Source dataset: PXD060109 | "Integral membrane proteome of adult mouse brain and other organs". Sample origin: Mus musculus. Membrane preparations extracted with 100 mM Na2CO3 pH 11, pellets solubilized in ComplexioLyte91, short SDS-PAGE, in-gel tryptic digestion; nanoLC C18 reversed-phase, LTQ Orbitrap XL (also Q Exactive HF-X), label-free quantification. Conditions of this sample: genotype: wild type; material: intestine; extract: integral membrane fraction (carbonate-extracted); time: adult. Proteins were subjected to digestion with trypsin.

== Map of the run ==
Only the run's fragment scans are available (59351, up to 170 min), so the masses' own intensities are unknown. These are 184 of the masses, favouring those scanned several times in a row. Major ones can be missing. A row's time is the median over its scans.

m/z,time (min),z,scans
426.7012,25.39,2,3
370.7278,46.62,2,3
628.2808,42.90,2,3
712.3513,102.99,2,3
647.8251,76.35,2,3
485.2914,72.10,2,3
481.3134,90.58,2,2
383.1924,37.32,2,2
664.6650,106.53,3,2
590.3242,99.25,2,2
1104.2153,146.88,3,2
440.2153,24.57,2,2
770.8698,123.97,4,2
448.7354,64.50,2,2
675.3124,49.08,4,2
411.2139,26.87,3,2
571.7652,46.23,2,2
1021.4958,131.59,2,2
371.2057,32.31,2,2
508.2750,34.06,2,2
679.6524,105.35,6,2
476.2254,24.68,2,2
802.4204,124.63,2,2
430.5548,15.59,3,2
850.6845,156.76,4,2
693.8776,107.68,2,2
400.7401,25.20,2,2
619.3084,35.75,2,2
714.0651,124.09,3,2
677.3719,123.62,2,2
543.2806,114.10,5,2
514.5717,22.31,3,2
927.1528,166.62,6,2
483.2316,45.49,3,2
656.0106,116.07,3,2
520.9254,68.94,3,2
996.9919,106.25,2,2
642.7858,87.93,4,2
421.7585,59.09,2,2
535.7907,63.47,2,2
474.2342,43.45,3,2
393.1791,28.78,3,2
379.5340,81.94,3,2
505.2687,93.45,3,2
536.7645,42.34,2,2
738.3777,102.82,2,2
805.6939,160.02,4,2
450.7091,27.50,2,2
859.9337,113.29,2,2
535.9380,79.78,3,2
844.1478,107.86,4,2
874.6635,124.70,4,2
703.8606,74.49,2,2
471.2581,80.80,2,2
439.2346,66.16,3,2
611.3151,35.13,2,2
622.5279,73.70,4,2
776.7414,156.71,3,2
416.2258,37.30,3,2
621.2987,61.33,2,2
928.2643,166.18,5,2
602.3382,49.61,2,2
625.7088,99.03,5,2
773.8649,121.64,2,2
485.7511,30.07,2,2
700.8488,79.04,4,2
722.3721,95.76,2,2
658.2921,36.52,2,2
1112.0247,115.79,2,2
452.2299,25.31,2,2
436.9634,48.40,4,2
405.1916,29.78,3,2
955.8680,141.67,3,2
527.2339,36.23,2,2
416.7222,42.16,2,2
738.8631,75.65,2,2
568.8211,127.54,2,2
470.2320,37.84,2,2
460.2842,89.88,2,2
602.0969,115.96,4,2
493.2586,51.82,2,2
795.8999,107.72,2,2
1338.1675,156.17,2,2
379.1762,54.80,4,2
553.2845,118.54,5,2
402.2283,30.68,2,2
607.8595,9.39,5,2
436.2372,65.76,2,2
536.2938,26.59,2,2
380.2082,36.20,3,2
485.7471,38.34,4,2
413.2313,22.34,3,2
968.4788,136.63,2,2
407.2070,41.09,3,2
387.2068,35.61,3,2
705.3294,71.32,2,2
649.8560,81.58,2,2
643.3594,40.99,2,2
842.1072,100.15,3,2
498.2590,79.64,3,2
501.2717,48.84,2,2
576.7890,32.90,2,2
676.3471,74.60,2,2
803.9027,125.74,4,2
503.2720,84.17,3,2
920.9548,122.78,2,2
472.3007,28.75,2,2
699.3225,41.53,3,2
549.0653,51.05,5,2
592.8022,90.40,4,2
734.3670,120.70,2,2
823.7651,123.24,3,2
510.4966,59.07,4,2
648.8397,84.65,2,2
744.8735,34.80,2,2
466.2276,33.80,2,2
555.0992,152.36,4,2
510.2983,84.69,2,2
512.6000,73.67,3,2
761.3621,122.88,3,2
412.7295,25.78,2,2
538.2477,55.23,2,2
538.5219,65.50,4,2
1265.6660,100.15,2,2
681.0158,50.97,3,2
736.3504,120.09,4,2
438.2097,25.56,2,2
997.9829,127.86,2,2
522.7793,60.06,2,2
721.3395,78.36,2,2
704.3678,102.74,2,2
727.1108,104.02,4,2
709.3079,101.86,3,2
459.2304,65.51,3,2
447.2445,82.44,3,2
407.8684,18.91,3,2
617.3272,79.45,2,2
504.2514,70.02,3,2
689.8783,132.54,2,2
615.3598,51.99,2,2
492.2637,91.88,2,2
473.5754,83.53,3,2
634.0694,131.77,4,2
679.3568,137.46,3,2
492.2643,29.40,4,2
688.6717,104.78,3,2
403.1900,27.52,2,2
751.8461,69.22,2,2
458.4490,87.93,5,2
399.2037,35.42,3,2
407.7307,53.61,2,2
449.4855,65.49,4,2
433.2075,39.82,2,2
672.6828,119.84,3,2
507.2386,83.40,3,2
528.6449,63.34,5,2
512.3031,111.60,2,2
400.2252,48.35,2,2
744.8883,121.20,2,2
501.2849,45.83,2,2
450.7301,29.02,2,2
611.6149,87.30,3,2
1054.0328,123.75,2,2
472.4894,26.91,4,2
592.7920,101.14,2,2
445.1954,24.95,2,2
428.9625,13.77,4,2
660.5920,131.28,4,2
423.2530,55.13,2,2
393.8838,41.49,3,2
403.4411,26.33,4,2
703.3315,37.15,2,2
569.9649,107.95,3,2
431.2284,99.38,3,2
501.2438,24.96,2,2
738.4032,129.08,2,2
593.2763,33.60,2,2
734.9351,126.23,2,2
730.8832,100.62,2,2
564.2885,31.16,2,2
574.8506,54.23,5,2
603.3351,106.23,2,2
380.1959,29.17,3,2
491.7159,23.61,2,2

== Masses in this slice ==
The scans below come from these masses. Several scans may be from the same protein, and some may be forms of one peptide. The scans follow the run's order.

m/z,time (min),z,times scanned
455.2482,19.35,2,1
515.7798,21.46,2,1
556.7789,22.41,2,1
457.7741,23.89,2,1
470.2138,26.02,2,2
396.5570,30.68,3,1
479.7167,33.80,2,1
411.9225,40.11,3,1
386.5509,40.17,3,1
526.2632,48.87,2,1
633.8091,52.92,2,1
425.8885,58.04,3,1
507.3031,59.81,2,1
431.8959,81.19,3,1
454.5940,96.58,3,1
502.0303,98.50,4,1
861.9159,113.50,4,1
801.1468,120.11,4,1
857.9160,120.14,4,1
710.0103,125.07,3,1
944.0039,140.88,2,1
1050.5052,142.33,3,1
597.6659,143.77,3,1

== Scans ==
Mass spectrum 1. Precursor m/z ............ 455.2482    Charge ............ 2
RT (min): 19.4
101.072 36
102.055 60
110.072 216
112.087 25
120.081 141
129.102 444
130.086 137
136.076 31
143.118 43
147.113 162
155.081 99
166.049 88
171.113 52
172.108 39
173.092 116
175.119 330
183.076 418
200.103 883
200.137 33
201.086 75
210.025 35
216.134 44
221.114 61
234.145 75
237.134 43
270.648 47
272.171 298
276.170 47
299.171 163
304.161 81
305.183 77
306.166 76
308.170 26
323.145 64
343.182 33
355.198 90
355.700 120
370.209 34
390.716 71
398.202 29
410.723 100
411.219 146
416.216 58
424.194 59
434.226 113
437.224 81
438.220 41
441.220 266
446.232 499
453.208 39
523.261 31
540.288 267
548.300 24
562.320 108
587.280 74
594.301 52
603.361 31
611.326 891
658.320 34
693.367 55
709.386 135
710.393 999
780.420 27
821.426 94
Peak identities: 175.119 y1, 304.161 y2, 441.220 y3, 540.288 y4, 270.648 y4++, 611.326 y5, 306.166 y5++, 710.393 y6, 355.700 y6++, 200.103 b2, 299.171 b3, 370.209 b4, 424.194 y3-NH3, 523.261 y4-NH3, 594.301 y5-NH3, 693.367 y6-NH3, 821.426 y7-NH3, 410.723 y7-H2O++, 411.219 y7-NH3++, 183.076 b2-NH3, 172.108 a2, 143.118 internal VA-CO, 171.113 internal VA, 237.134 internal VH, 308.170 internal AVH, 101.072 Q immonium, 102.055 E immonium, 110.072 H immonium, 112.087 R-NH3 immonium
Assignment: AQVAVHER
ID confidence: 0.99
Alternative assignments: none
From: Unconventional myosin-VIIb (Myo7b, Q99MZ6)

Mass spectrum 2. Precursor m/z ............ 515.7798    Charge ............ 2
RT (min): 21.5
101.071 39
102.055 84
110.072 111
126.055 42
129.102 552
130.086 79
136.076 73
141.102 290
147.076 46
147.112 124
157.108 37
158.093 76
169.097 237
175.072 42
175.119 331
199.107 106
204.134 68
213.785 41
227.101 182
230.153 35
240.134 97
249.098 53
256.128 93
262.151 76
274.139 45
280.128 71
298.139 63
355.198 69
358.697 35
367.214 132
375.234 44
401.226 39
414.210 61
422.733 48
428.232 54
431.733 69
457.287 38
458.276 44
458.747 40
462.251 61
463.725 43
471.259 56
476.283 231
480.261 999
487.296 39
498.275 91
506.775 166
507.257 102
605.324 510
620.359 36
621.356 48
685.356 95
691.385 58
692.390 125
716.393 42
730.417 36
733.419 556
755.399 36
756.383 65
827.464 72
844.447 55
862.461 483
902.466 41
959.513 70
Peak identities: 175.119 y1, 262.151 y2, 375.234 y3, 476.283 y4, 605.324 y5, 733.419 y6, 367.214 y6++, 862.461 y7, 431.733 y7++, 959.513 y8, 480.261 y8++, 169.097 b2, 298.139 b3, 157.108 y1-H2O, 158.093 y1-NH3, 458.276 y4-H2O, 716.393 y6-NH3, 358.697 y6-NH3++, 844.447 y7-H2O, 422.733 y7-H2O++, 471.259 y8-H2O++, 280.128 b3-H2O, 141.102 a2, 506.775 precursor-H2O++, 199.107 internal PE-CO, 227.101 internal PE, 355.198 internal PEK, 102.055 E immonium
Assignment: APEKETISR
ID confidence: 0.99
Alternative assignments: none
From: Unconventional myosin-VIIb (Myo7b, Q99MZ6)

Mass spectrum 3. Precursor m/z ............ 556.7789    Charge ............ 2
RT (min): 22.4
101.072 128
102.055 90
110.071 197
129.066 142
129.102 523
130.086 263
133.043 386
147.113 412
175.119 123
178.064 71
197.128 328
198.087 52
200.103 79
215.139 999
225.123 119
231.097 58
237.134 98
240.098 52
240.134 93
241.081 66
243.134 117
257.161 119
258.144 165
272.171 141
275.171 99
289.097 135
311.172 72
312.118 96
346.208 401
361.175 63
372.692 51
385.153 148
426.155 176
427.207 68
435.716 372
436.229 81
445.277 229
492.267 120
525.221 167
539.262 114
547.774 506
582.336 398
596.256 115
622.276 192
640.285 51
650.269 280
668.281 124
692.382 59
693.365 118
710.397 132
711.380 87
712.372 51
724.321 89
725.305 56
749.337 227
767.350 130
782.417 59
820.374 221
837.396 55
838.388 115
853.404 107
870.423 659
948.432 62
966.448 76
Peak identities: 147.113 y1, 275.171 y2, 346.208 y3, 445.277 y4, 582.336 y5, 710.397 y6, 870.423 y7, 435.716 y7++, 243.134 b2, 668.281 b5, 767.350 b6, 838.388 b7, 966.448 b8, 129.102 y1-H2O, 130.086 y1-NH3, 257.161 y2-H2O, 258.144 y2-NH3, 693.365 y6-NH3, 853.404 y7-NH3, 427.207 y7-NH3++, 225.123 b2-H2O, 385.153 b3-H2O, 650.269 b5-H2O, 749.337 b6-H2O, 820.374 b7-H2O, 948.432 b8-H2O, 102.055 a1, 215.139 a2, 640.285 a5, 547.774 precursor-H2O++, 200.103 internal AQ, 237.134 internal HV, 289.097 internal C(cam)Q, 426.155 internal C(cam)QH, 436.229 internal QHVA, 525.221 internal C(cam)QHV, 101.072 Q immonium, 110.071 H immonium, 133.043 C(cam) immonium
Assignment: EIC(cam)QHVAQK
ID confidence: 0.99
Alternative assignments: none
From: Unconventional myosin-VIIb (Myo7b, Q99MZ6)

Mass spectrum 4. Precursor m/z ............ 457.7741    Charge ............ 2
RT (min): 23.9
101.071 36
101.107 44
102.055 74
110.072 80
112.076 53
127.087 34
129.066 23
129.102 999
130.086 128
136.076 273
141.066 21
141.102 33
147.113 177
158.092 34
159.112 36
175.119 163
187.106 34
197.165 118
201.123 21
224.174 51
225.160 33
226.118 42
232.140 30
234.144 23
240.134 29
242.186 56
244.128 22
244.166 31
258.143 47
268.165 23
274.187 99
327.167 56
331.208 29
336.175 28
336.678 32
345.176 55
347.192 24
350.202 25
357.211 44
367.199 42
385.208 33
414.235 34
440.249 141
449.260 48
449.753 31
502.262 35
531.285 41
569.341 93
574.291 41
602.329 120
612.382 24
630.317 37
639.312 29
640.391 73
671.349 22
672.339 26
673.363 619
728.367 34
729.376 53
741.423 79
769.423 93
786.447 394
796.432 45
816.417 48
Peak identities: 175.119 y1, 274.187 y2, 531.285 y4, 602.329 y5, 673.363 y6, 786.447 y7, 242.186 b2, 158.092 y1-NH3, 769.423 y7-NH3, 224.174 b2-H2O, 225.160 b2-NH3, 101.107 a1, 449.260 precursor-NH3++, 101.071 Q immonium, 102.055 E immonium
Assignment: KLAAQEVR
ID confidence: 0.99
Alternative assignments: none
From: Unconventional myosin-VIIb (Myo7b, Q99MZ6)

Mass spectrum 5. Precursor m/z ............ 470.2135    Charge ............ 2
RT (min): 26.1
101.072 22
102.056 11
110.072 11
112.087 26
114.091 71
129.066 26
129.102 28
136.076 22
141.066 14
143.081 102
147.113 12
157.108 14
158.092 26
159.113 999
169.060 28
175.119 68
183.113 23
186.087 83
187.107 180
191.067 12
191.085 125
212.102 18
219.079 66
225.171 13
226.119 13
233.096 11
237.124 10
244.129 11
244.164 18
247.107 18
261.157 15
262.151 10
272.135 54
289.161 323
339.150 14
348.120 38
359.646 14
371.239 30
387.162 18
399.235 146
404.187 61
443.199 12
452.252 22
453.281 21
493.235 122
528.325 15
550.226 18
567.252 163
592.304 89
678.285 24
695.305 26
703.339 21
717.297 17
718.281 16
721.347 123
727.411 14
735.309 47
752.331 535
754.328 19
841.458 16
Peak identities: 175.119 y1, 262.151 y2, 493.235 y5, 592.304 y6, 721.347 y7, 219.079 b2, 348.120 b3, 157.108 y1-H2O, 158.092 y1-NH3, 703.339 y7-H2O, 191.085 a2, 102.056 E immonium, 112.087 R-NH3 immonium
Assignment: SMEVGSSSR
ID confidence: 0.99
Alternative assignments: none
From: Unconventional myosin-VIIb (Myo7b, Q99MZ6)

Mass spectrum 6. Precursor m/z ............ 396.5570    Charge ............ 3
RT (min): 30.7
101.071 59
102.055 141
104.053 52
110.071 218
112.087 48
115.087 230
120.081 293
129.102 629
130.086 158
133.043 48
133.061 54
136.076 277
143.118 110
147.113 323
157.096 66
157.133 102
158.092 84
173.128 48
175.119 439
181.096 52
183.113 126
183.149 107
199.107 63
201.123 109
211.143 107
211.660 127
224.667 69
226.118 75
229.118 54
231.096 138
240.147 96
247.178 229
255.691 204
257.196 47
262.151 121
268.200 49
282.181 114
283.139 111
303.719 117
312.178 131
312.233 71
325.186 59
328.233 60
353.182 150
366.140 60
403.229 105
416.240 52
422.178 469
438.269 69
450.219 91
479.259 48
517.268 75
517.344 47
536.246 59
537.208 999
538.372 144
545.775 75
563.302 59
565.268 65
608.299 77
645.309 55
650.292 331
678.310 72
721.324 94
Peak identities: 175.119 y1, 262.151 y2, 422.178 y3, 537.208 y4, 650.292 y5, 721.324 y6, 257.196 b2, 129.102 b2++, 538.372 b5, 158.092 y1-NH3, 282.181 internal PLA, 112.087 R-NH3 immonium, 133.043 C(cam) immonium
Assignment: KKPLALDC(cam)SR
ID confidence: 0.99
Alternative assignments: none
From: Unconventional myosin-VIIb (Myo7b, Q99MZ6)

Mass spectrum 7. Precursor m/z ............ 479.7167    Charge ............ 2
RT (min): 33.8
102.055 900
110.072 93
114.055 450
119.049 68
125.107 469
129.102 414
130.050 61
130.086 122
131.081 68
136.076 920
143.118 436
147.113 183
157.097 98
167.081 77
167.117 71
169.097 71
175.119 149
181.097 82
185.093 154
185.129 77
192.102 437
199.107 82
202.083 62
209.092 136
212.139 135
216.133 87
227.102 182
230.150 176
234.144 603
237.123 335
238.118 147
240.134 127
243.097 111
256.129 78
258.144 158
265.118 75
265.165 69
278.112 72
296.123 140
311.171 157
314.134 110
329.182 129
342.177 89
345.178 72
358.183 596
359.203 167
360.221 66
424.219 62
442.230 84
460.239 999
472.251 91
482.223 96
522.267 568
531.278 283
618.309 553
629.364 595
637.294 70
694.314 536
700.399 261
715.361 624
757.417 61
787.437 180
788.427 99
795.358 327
Peak identities: 175.119 y1, 359.203 y3, 522.267 y4, 637.294 y5, 694.314 y6, 795.358 y7, 265.118 b2, 342.177 y3-NH3, 237.123 a2, 136.076 Y immonium
Assignment: YTGDYPSR
ID confidence: 0.99
Alternative assignments: none
From: Unconventional myosin-VIIb (Myo7b, Q99MZ6)

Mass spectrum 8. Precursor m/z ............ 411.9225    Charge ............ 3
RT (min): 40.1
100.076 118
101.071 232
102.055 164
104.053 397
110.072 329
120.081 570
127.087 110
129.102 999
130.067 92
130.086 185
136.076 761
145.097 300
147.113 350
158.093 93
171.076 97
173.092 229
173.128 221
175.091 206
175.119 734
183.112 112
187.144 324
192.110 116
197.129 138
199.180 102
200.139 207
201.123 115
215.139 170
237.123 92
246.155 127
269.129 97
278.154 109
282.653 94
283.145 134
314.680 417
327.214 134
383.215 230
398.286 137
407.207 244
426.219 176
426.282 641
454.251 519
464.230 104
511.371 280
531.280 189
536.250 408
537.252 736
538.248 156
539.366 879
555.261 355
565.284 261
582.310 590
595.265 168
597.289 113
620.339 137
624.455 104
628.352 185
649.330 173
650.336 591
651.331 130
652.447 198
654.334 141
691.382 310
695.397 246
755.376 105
Peak identities: 175.119 y1, 246.155 y2, 383.215 y3, 192.110 y3++, 454.251 y4, 582.310 y5, 695.397 y6, 327.214 b3, 426.282 b4, 539.366 b5, 652.447 b6, 158.093 y1-NH3, 565.284 y5-NH3, 283.145 y5-NH3++, 398.286 a4, 511.371 a5, 624.455 a6, 101.071 Q immonium, 110.072 H immonium
Assignment: RAVVIIQAHAR
ID confidence: 0.99
Alternative assignments: none
From: Unconventional myosin-VIIb (Myo7b, Q99MZ6)

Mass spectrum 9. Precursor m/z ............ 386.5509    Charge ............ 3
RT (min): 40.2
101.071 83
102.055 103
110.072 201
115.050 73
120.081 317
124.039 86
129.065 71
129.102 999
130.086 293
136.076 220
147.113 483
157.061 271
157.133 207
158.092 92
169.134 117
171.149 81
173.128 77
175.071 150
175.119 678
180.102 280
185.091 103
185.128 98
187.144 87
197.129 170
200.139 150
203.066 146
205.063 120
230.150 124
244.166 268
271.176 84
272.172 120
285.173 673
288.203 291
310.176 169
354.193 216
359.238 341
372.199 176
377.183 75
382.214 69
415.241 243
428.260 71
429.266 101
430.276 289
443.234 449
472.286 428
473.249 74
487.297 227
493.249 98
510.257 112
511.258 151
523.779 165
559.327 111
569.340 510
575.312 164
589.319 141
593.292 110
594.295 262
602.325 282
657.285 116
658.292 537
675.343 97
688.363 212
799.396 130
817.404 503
Peak identities: 175.119 y1, 288.203 y2, 359.238 y3, 430.276 y4, 487.297 y5, 602.325 y6, 372.199 b3, 443.234 b4, 799.396 b8, 158.092 y1-NH3, 271.176 y2-NH3, 354.193 b3-H2O, 415.241 a4, 101.071 Q immonium
Assignment: RSQALDGAAIR
ID confidence: 0.99
Alternative assignments: none
From: Unconventional myosin-VIIb (Myo7b, Q99MZ6)

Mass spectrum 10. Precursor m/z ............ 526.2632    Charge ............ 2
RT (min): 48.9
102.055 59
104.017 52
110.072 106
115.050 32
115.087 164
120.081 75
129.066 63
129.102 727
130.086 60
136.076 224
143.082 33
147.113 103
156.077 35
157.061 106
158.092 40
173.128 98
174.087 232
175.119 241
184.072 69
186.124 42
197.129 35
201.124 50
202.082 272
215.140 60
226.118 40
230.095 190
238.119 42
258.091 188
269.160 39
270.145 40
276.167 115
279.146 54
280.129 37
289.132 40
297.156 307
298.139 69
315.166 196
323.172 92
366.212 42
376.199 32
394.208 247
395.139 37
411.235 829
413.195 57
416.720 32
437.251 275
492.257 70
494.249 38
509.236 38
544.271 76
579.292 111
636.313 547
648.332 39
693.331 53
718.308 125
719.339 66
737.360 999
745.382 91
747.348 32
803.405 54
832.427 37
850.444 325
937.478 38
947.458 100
Peak identities: 175.119 y1, 492.257 y4, 579.292 y5, 636.313 y6, 737.360 y7, 850.444 y8, 937.478 y9, 202.082 b2, 315.166 b3, 158.092 y1-NH3, 289.132 y2-NH3, 832.427 y8-H2O, 416.720 y8-H2O++, 184.072 b2-H2O, 297.156 b3-H2O, 298.139 b3-NH3, 174.087 a2, 173.128 internal SL-CO, 197.129 internal LT-H2O, 201.124 internal SL, 215.140 internal LT
Assignment: NSLTGSSVMR
ID confidence: 0.99
Alternative assignments: none
From: Unconventional myosin-VIIb (Myo7b, Q99MZ6)

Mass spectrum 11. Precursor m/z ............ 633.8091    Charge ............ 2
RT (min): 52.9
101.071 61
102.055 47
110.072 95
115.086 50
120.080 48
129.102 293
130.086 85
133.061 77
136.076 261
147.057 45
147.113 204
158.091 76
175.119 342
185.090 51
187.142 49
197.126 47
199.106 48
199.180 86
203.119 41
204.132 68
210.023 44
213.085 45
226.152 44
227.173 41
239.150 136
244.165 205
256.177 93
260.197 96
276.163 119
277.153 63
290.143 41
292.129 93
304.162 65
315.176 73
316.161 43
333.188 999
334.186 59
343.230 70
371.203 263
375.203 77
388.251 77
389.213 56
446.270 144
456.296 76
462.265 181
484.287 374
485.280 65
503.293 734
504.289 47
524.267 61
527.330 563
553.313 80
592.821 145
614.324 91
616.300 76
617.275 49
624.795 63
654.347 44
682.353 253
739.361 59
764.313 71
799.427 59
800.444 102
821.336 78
Peak identities: 175.119 y1, 276.163 y2, 333.188 y3, 446.270 y4, 503.293 y5, 256.177 b2, 371.203 b3, 484.287 b4, 764.313 b6, 821.336 b7, 158.091 y1-NH3, 315.176 y3-H2O, 316.161 y3-NH3, 485.280 y5-H2O, 614.324 y6-H2O, 239.150 b2-NH3, 617.275 b5-H2O, 456.296 a4, 624.795 precursor-H2O++, 102.055 E immonium
Assignment: VRDLC(triox)EGIGTR
ID confidence: 0.90
Alternative assignments: none
From: Unconventional myosin-VIIb (Myo7b, Q99MZ6)

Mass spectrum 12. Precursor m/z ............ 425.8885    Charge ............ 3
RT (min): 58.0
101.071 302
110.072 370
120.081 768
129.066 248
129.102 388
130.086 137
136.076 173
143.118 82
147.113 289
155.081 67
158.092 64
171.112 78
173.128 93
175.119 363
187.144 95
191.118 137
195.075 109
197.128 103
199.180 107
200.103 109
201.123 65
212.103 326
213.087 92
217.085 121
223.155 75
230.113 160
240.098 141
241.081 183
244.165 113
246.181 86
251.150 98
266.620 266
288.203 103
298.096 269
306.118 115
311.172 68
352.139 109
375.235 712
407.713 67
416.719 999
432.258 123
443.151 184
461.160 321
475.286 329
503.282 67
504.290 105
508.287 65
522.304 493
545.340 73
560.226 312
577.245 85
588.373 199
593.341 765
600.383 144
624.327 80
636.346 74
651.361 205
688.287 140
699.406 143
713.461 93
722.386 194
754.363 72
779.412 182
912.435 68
Peak identities: 147.113 y1, 246.181 y2, 475.286 y5, 588.373 y6, 298.096 b2, 461.160 b3, 560.226 b4, 688.287 b5, 129.102 y1-H2O, 130.086 y1-NH3, 201.123 y4-NH3++, 699.406 y7-NH3, 443.151 b3-H2O, 212.103 internal GAT-H2O, 230.113 internal GAT, 101.071 Q immonium, 110.072 H immonium, 136.076 Y immonium
Assignment: HC(cam)YVQLGATVK
ID confidence: 0.99
Alternative assignments: none
From: Unconventional myosin-VIIb (Myo7b, Q99MZ6)
Looks chimeric with: QEAFSIR, 2+, precursor 425.72. Ions: 175.119 y1, 288.203 y2, 375.235 y3, 522.304 y4, 593.341 y5, 722.386 y6

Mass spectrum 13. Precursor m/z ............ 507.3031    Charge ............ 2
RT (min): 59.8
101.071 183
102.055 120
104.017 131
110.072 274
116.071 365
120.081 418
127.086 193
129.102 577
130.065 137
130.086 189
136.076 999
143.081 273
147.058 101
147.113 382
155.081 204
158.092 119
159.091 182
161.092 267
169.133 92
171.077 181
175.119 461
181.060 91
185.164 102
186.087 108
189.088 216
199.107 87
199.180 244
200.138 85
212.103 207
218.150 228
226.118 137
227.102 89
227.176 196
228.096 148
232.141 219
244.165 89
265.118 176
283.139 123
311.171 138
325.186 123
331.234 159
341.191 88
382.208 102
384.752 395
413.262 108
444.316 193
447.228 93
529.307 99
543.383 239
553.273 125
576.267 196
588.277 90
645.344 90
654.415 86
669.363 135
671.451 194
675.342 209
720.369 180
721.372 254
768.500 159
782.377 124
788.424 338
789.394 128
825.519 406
Peak identities: 147.113 y1, 218.150 y2, 331.234 y3, 444.316 y4, 543.383 y5, 671.451 y6, 768.500 y7, 384.752 y7++, 825.519 y8, 413.262 y8++, 189.088 b2, 129.102 y1-H2O, 130.086 y1-NH3, 200.138 y2-H2O, 654.415 y6-NH3, 171.077 b2-H2O, 228.096 b3-H2O, 553.273 b6-NH3, 161.092 a2, 283.139 internal GPQ, 325.186 internal PQV, 382.208 internal GPQV, 101.071 Q immonium
Assignment: STGPQVILAK
ID confidence: 0.99
Alternative assignments: none
From: Unconventional myosin-VIIb (Myo7b, Q99MZ6)

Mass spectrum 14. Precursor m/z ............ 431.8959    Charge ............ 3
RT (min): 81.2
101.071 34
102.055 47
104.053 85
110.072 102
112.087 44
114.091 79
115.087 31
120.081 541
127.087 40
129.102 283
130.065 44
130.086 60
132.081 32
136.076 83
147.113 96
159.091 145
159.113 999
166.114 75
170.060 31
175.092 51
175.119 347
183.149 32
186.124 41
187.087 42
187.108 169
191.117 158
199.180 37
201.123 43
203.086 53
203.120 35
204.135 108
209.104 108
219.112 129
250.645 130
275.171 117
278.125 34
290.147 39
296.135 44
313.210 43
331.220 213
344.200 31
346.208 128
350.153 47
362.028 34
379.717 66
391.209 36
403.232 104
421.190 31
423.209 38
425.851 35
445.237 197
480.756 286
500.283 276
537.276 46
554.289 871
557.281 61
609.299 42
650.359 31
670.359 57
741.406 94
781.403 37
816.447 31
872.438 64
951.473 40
Peak identities: 175.119 y1, 331.220 y2, 166.114 y2++, 344.200 y5++, 379.717 y6++, 445.237 y7++, 480.756 y8++, 554.289 y9++, 187.108 b2, 313.210 y2-H2O, 557.281 y4-NH3, 670.359 y5-NH3, 741.406 y6-NH3, 872.438 y7-NH3, 159.113 a2, 191.117 internal FA-CO, 203.086 internal AM, 219.112 internal FA, 350.153 internal FAM, 421.190 internal FAMA, 101.071 Q immonium, 104.053 M immonium, 112.087 R-NH3 immonium, 120.081 F immonium
Assignment: SVFAMALQDRR
ID confidence: 0.99
Alternative assignments: none
From: Unconventional myosin-VIIb (Myo7b, Q99MZ6)

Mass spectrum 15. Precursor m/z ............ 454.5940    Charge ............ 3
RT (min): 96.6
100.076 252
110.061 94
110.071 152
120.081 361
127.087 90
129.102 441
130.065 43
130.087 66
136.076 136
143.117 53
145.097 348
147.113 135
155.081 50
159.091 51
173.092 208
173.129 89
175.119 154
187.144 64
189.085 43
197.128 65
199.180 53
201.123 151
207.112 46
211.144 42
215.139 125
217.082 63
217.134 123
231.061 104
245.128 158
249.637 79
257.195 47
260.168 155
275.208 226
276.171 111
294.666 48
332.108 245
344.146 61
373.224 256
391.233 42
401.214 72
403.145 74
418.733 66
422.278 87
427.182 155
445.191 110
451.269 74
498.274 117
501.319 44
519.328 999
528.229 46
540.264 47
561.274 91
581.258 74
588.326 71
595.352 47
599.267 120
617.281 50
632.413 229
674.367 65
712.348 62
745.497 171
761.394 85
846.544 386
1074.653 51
Peak identities: 147.113 y1, 275.208 y2, 422.278 y3, 519.328 y4, 260.168 y4++, 632.413 y5, 745.497 y6, 846.544 y7, 1074.653 y9, 173.092 b2, 403.145 b4, 617.281 b6, 129.102 y1-H2O, 130.087 y1-NH3, 257.195 y2-H2O, 501.319 y4-H2O, 155.081 b2-H2O, 599.267 b6-H2O, 712.348 b7-H2O, 145.097 a2, 187.144 internal IT-CO, 189.085 internal TD-CO, 197.128 internal IT-H2O, 211.144 internal LP, 215.139 internal IT, 217.082 internal TD, 217.134 internal PF-CO, 231.061 internal DD, 245.128 internal PF, 276.171 internal FK, 332.108 internal TDD, 344.146 internal DDI, 373.224 internal PFK, 445.191 internal TDDI, 120.081 F immonium
Assignment: ATDDITLLPFKK
ID confidence: 0.99
Alternative assignments: none
From: Unconventional myosin-VIIb (Myo7b, Q99MZ6)

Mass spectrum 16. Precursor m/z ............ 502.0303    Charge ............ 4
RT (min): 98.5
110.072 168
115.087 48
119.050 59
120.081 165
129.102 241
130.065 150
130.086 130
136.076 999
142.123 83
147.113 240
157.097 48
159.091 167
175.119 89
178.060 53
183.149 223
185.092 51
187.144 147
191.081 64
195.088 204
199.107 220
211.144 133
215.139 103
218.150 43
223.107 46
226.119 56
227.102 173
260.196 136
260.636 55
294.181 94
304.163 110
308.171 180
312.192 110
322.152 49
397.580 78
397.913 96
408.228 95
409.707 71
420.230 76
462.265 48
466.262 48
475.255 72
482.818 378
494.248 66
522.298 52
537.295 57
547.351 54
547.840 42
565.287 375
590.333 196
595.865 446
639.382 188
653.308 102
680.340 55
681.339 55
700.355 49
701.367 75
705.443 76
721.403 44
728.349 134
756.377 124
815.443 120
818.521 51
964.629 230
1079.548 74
Peak identities: 147.113 y1, 260.196 y2, 187.144 y3++, 964.629 y8, 482.818 y8++, 595.865 y10++, 397.580 y10+++, 639.382 y11++, 195.088 b2, 308.171 b3, 494.248 b4, 565.287 b5, 728.349 b6, 129.102 y1-H2O, 130.086 y1-NH3, 537.295 a5, 700.355 a6, 157.097 internal SP-CO, 183.149 internal PL-CO, 185.092 internal SP, 199.107 internal PE-CO, 211.144 internal PL, 226.119 internal QP, 227.102 internal PE, 705.443 internal PLRQPL, 721.403 internal PEPLRQ, 110.072 H immonium, 136.076 Y immonium, 159.091 W immonium, 397.913 y10+++ M+1
Assignment: GHLWAYSPEPLRQPLLK
ID confidence: 0.99
Alternative assignments: none
From: Unconventional myosin-VIIb (Myo7b, Q99MZ6)

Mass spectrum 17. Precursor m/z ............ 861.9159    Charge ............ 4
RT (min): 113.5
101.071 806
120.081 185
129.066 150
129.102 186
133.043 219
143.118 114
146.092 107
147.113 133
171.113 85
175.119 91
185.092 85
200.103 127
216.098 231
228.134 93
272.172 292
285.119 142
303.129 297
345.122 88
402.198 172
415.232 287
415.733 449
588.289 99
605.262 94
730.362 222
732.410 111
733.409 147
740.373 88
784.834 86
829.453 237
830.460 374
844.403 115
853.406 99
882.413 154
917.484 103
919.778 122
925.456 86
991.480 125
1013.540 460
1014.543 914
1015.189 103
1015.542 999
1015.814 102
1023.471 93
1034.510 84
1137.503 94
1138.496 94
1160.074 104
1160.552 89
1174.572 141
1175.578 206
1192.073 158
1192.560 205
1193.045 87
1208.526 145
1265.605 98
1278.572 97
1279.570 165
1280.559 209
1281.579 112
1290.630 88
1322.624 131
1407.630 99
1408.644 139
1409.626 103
Peak identities: 147.113 y1, 1192.560 y10, 730.362 y13++, 925.456 y16++, 1034.510 y18++, 1192.073 y21++, 1265.605 y22++, 1322.624 y23++, 919.778 y24+++, 991.480 y26+++, 303.129 b3, 402.198 b4, 129.102 y1-H2O, 285.119 b3-H2O, 853.406 b16-H2O++, 101.071 Q immonium, 120.081 F immonium
Assignment: SSQVASQLNFGEEAFKFDGPISDRPM(ox)SNLEK
ID confidence: 0.90
Alternative assignments: none
From: Unconventional myosin-VIIb (Myo7b, Q99MZ6)

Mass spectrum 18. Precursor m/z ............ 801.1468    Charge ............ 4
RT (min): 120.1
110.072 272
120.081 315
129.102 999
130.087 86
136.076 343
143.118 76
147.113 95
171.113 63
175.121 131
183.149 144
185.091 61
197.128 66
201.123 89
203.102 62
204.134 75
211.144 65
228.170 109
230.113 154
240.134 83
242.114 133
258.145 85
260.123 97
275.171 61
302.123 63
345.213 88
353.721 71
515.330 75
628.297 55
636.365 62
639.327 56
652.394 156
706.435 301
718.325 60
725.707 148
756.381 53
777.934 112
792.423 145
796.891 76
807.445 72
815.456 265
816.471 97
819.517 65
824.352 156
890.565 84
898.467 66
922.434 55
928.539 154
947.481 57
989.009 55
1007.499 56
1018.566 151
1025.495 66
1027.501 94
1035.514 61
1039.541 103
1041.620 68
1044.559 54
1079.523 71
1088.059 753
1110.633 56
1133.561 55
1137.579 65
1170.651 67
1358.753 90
Peak identities: 175.121 y1, 515.330 y4, 652.394 y5, 815.456 y6, 928.539 y7, 1041.620 y8, 1170.651 y9, 636.365 y10++, 1358.753 y11, 777.934 y13++, 1007.499 y17++, 1133.561 y19++, 258.145 b2, 824.352 b13++, 922.434 b15++, 240.134 b2-H2O, 796.891 precursor-NH3++++, 110.072 H immonium, 120.081 F immonium, 136.076 Y immonium
Assignment: KEFFTPWHDSQEDPVSTELIYHQVLR
ID confidence: 0.99
Alternative assignments: none
From: Unconventional myosin-VIIb (Myo7b, Q99MZ6)

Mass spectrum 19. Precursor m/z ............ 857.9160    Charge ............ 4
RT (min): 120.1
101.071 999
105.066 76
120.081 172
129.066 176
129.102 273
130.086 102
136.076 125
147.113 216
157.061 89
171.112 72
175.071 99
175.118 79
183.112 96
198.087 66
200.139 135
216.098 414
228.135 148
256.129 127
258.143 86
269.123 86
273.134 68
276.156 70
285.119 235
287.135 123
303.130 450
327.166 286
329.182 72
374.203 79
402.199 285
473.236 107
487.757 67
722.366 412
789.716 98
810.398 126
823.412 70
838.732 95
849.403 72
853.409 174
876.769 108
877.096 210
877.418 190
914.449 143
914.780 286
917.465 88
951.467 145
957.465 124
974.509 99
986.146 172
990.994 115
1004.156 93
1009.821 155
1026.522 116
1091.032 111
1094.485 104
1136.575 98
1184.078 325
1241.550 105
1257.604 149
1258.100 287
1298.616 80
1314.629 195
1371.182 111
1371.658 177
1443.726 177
Compared with scan 17, this peptide measures about 16.00 Da lighter. Shared peaks include scan 17's b3, b4 and y1. Moved by the same mass, divided by the ion's charge: scan 17's y13++ to 722.366, y16++ to 917.465, y18++ to 1026.522, y21++ to 1184.078, y22++ to 1257.604.
Peak identities: 147.113 y1, 276.156 y2, 974.509 y8, 487.757 y8++, 1443.726 y13, 722.366 y13++, 853.409 y15++, 917.465 y16++, 990.994 y17++, 1026.522 y18++, 1091.032 y19++, 1184.078 y21++, 789.716 y21+++, 1257.604 y22++, 838.732 y22+++, 1314.629 y23++, 1371.182 y24++, 914.449 y24+++, 986.146 y26+++, 1009.821 y27+++, 175.071 b2, 303.130 b3, 402.199 b4, 473.236 b5, 129.102 y1-H2O, 130.086 y1-NH3, 258.143 y2-H2O, 157.061 b2-H2O, 285.119 b3-H2O, 374.203 a4, 171.112 internal VA, 198.087 internal SQ-H2O, 200.139 internal QV-CO, 216.098 internal SQ, 228.135 internal QV, 269.123 internal ASQ-H2O, 287.135 internal ASQ, 329.182 internal SQL, 101.071 Q immonium, 120.081 F immonium, 914.780 y24+++ M+1, 1258.100 y22++ M+1
Assignment: SSQVASQLNFGEEAFKFDGPISDRPMSNLEK
ID confidence: 0.99
Alternative assignments: none
From: Unconventional myosin-VIIb (Myo7b, Q99MZ6)

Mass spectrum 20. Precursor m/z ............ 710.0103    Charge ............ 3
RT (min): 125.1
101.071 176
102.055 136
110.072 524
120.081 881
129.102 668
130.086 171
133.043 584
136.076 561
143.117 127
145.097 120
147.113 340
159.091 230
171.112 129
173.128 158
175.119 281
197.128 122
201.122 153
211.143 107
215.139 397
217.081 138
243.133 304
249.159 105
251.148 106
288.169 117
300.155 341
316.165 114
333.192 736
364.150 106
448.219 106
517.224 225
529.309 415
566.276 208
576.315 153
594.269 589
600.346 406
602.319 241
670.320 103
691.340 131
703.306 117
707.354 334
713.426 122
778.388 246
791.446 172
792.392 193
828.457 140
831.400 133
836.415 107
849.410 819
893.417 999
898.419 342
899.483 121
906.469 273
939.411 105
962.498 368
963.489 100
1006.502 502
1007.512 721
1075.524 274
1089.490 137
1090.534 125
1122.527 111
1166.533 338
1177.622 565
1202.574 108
Peak identities: 147.113 y1, 333.192 y2, 448.219 y3, 576.315 y4, 691.340 y5, 792.392 y6, 849.410 y7, 962.498 y8, 1122.527 y9, 836.415 y14++, 594.269 b5, 707.354 b6, 778.388 b7, 893.417 b8, 1006.502 b9, 1166.533 b10, 898.419 b16++, 129.102 y1-H2O, 130.086 y1-NH3, 316.165 y2-NH3, 831.400 y7-H2O, 566.276 a5, 143.117 internal LG-CO, 171.112 internal LG, 197.128 internal TL-H2O, 215.139 internal TL, 217.081 internal TD, 251.148 internal LH, 101.071 Q immonium, 110.072 H immonium, 133.043 C(cam) immonium, 159.091 W immonium
Assignment: (pyro)-QMTLHIADLC(cam)LGTDKDWK
ID confidence: 0.99
Alternative assignments: none
From: Unconventional myosin-VIIb (Myo7b, Q99MZ6)
Looks chimeric with: LEGLTDEINFLR, 2+, precursor 710.38. Ions: 175.119 y1, 243.133 b2, 300.155 b3, 906.469 y7, 1007.512 y8, 1177.622 y10

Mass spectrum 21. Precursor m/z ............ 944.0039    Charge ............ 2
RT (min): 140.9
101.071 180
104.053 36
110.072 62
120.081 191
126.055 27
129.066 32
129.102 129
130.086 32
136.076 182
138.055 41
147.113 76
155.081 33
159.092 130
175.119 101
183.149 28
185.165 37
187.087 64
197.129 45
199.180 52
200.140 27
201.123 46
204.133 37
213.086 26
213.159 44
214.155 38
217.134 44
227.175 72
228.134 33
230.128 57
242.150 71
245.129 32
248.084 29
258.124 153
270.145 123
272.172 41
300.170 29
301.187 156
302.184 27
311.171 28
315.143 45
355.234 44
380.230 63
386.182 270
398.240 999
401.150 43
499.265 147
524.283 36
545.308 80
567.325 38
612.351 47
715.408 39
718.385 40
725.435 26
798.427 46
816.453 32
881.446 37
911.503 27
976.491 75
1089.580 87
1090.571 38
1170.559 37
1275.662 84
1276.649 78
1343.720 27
Peak identities: 147.113 y1, 204.133 y2, 301.187 y3, 398.240 y4, 545.308 y5, 715.408 y7, 816.453 y8, 976.491 y9, 1089.580 y10, 1275.662 y11, 258.124 b2, 386.182 b3, 499.265 b4, 612.351 b5, 798.427 b6, 911.503 b7, 129.102 y1-H2O, 130.086 y1-NH3, 380.230 y4-H2O, 230.128 a2, 155.081 internal PG, 199.180 internal LL-CO, 214.155 internal QL-CO, 217.134 internal FP-CO, 227.175 internal LL, 242.150 internal QL, 245.129 internal FP, 300.170 internal LW, 315.143 internal WQ, 355.234 internal QLL, 101.071 Q immonium, 120.081 F immonium, 159.092 W immonium
Assignment: AWQLLWLC(cam)TGLFPPGK
ID confidence: 0.99
Alternative assignments: none
From: Unconventional myosin-VIIb (Myo7b, Q99MZ6)

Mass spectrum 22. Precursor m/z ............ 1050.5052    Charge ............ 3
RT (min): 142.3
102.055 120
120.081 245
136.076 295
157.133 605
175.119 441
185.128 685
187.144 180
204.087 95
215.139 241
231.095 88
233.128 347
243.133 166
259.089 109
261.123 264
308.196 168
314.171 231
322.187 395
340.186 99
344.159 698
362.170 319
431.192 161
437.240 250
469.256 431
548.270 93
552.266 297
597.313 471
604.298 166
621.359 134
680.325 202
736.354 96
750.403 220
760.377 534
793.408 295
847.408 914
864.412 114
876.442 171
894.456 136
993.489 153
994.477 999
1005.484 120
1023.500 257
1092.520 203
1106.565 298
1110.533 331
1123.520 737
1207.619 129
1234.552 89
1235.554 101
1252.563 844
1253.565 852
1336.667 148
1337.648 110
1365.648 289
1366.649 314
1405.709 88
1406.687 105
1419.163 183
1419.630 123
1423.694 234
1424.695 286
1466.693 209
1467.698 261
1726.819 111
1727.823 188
Peak identities: 175.119 y1, 322.187 y2, 469.256 y3, 597.313 y4, 760.377 y5, 847.408 y6, 994.477 y7, 1123.520 y8, 1252.563 y9, 1365.648 y10, 1466.693 y11, 1726.819 y13, 185.128 b2, 314.171 b3, 621.359 b6, 750.403 b7, 993.489 b9, 1106.565 b10, 1207.619 b11, 1336.667 b12, 1423.694 b13, 1234.552 y9-H2O, 157.133 a2, 187.144 internal LT-CO, 215.139 internal LT, 231.095 internal TE, 233.128 internal PY-CO, 243.133 internal LE, 261.123 internal PY, 308.196 internal PPL, 340.186 internal LEP, 344.159 internal PYT-H2O, 362.170 internal PYT, 437.240 internal LEPP, 552.266 internal PPLED, 604.298 internal PYTLE, 680.325 internal PPLEDQ, 102.055 E immonium, 120.081 F immonium, 136.076 Y immonium, 1235.554 y9-H2O M+1, 1253.565 y9 M+1, 1366.649 y10 M+1, 1424.695 b13 M+1, 1467.698 y11 M+1, 1727.823 y13 M+1
Assignment: ALEPPLEDQLTESPYTLEEFSYQFFR
ID confidence: 0.99
Alternative assignments: none
From: Unconventional myosin-VIIb (Myo7b, Q99MZ6)

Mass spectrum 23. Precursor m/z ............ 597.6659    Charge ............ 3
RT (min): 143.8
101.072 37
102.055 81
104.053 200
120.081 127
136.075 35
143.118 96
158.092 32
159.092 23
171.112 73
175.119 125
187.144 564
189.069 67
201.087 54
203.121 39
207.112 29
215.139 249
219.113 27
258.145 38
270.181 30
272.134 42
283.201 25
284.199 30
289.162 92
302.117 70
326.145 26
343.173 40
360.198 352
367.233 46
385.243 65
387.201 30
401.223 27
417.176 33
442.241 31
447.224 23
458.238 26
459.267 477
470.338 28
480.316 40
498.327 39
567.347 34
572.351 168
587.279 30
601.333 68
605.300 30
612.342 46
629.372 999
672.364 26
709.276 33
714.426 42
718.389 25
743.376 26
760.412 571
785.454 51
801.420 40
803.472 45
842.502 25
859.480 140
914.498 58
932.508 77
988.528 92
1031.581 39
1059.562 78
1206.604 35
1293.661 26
Peak identities: 175.119 y1, 289.162 y2, 360.198 y3, 459.267 y4, 572.351 y5, 629.372 y6, 760.412 y7, 859.480 y8, 988.528 y9, 1059.562 y10, 1293.661 y12, 215.139 b2, 385.243 b4, 498.327 b5, 803.472 b8, 932.508 b9, 1031.581 b10, 158.092 y1-NH3, 272.134 y2-NH3, 343.173 y3-NH3, 442.241 y4-NH3, 612.342 y6-NH3, 367.233 b4-H2O, 480.316 b5-H2O, 567.347 b6-H2O, 785.454 b8-H2O, 914.498 b9-H2O, 187.144 a2, 143.118 internal LG-CO, 171.112 internal LG, 189.069 internal MG, 201.087 internal AE, 219.113 internal FA, 258.145 internal GLS, 270.181 internal GLV, 284.199 internal LLG, 401.223 internal VMGL, 447.224 internal FAEV, 102.055 E immonium, 104.053 M immonium, 120.081 F immonium
Assignment: TLLGLSFAEVMGLVANR
ID confidence: 0.99
Alternative assignments: none
From: Unconventional myosin-VIIb (Myo7b, Q99MZ6)

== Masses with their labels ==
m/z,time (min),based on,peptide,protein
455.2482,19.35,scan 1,AQVAVHER,Myo7b
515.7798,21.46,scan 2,APEKETISR,Myo7b
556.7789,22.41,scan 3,EIC(cam)QHVAQK,Myo7b
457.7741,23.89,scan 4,KLAAQEVR,Myo7b
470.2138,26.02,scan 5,SMEVGSSSR,Myo7b
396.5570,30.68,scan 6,KKPLALDC(cam)SR,Myo7b
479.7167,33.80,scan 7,YTGDYPSR,Myo7b
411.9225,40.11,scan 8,RAVVIIQAHAR,Myo7b
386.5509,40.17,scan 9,RSQALDGAAIR,Myo7b
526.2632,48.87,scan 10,NSLTGSSVMR,Myo7b
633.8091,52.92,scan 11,VRDLC(triox)EGIGTR,Myo7b
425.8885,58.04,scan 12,HC(cam)YVQLGATVK,Myo7b
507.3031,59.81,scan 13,STGPQVILAK,Myo7b
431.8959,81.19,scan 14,SVFAMALQDRR,Myo7b
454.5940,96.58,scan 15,ATDDITLLPFKK,Myo7b
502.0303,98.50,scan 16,GHLWAYSPEPLRQPLLK,Myo7b
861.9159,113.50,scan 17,SSQVASQLNFGEEAFKFDGPISDRPM(ox)SNLEK,Myo7b
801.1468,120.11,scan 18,KEFFTPWHDSQEDPVSTELIYHQVLR,Myo7b
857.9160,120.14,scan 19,SSQVASQLNFGEEAFKFDGPISDRPMSNLEK,Myo7b
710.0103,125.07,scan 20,(pyro)-QMTLHIADLC(cam)LGTDKDWK,Myo7b
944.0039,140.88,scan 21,AWQLLWLC(cam)TGLFPPGK,Myo7b
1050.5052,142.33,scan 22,ALEPPLEDQLTESPYTLEEFSYQFFR,Myo7b
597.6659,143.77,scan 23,TLLGLSFAEVMGLVANR,Myo7b

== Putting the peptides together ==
- Scans 1, 2, 3, 4, 5, 6, 7, 8, 9, 10, 11, 12, 13, 14, 15, 16, 17, 18, 19, 20, 21, 22 and 23: 22 peptides of Unconventional myosin-VIIb (Myo7b, Q99MZ6). These scans cover residues 722-739, 759-769, 857-867, 880-889, 893-900, 1033-1042, 1059-1089, 1218-1226, 1284-1309, 1331-1341, 1442-1458, 1500-1522, 1584-1626, 1636-1652, 1674-1681, 1727-1742, 1757-1766 and 1809-1828 of its 2113 residues.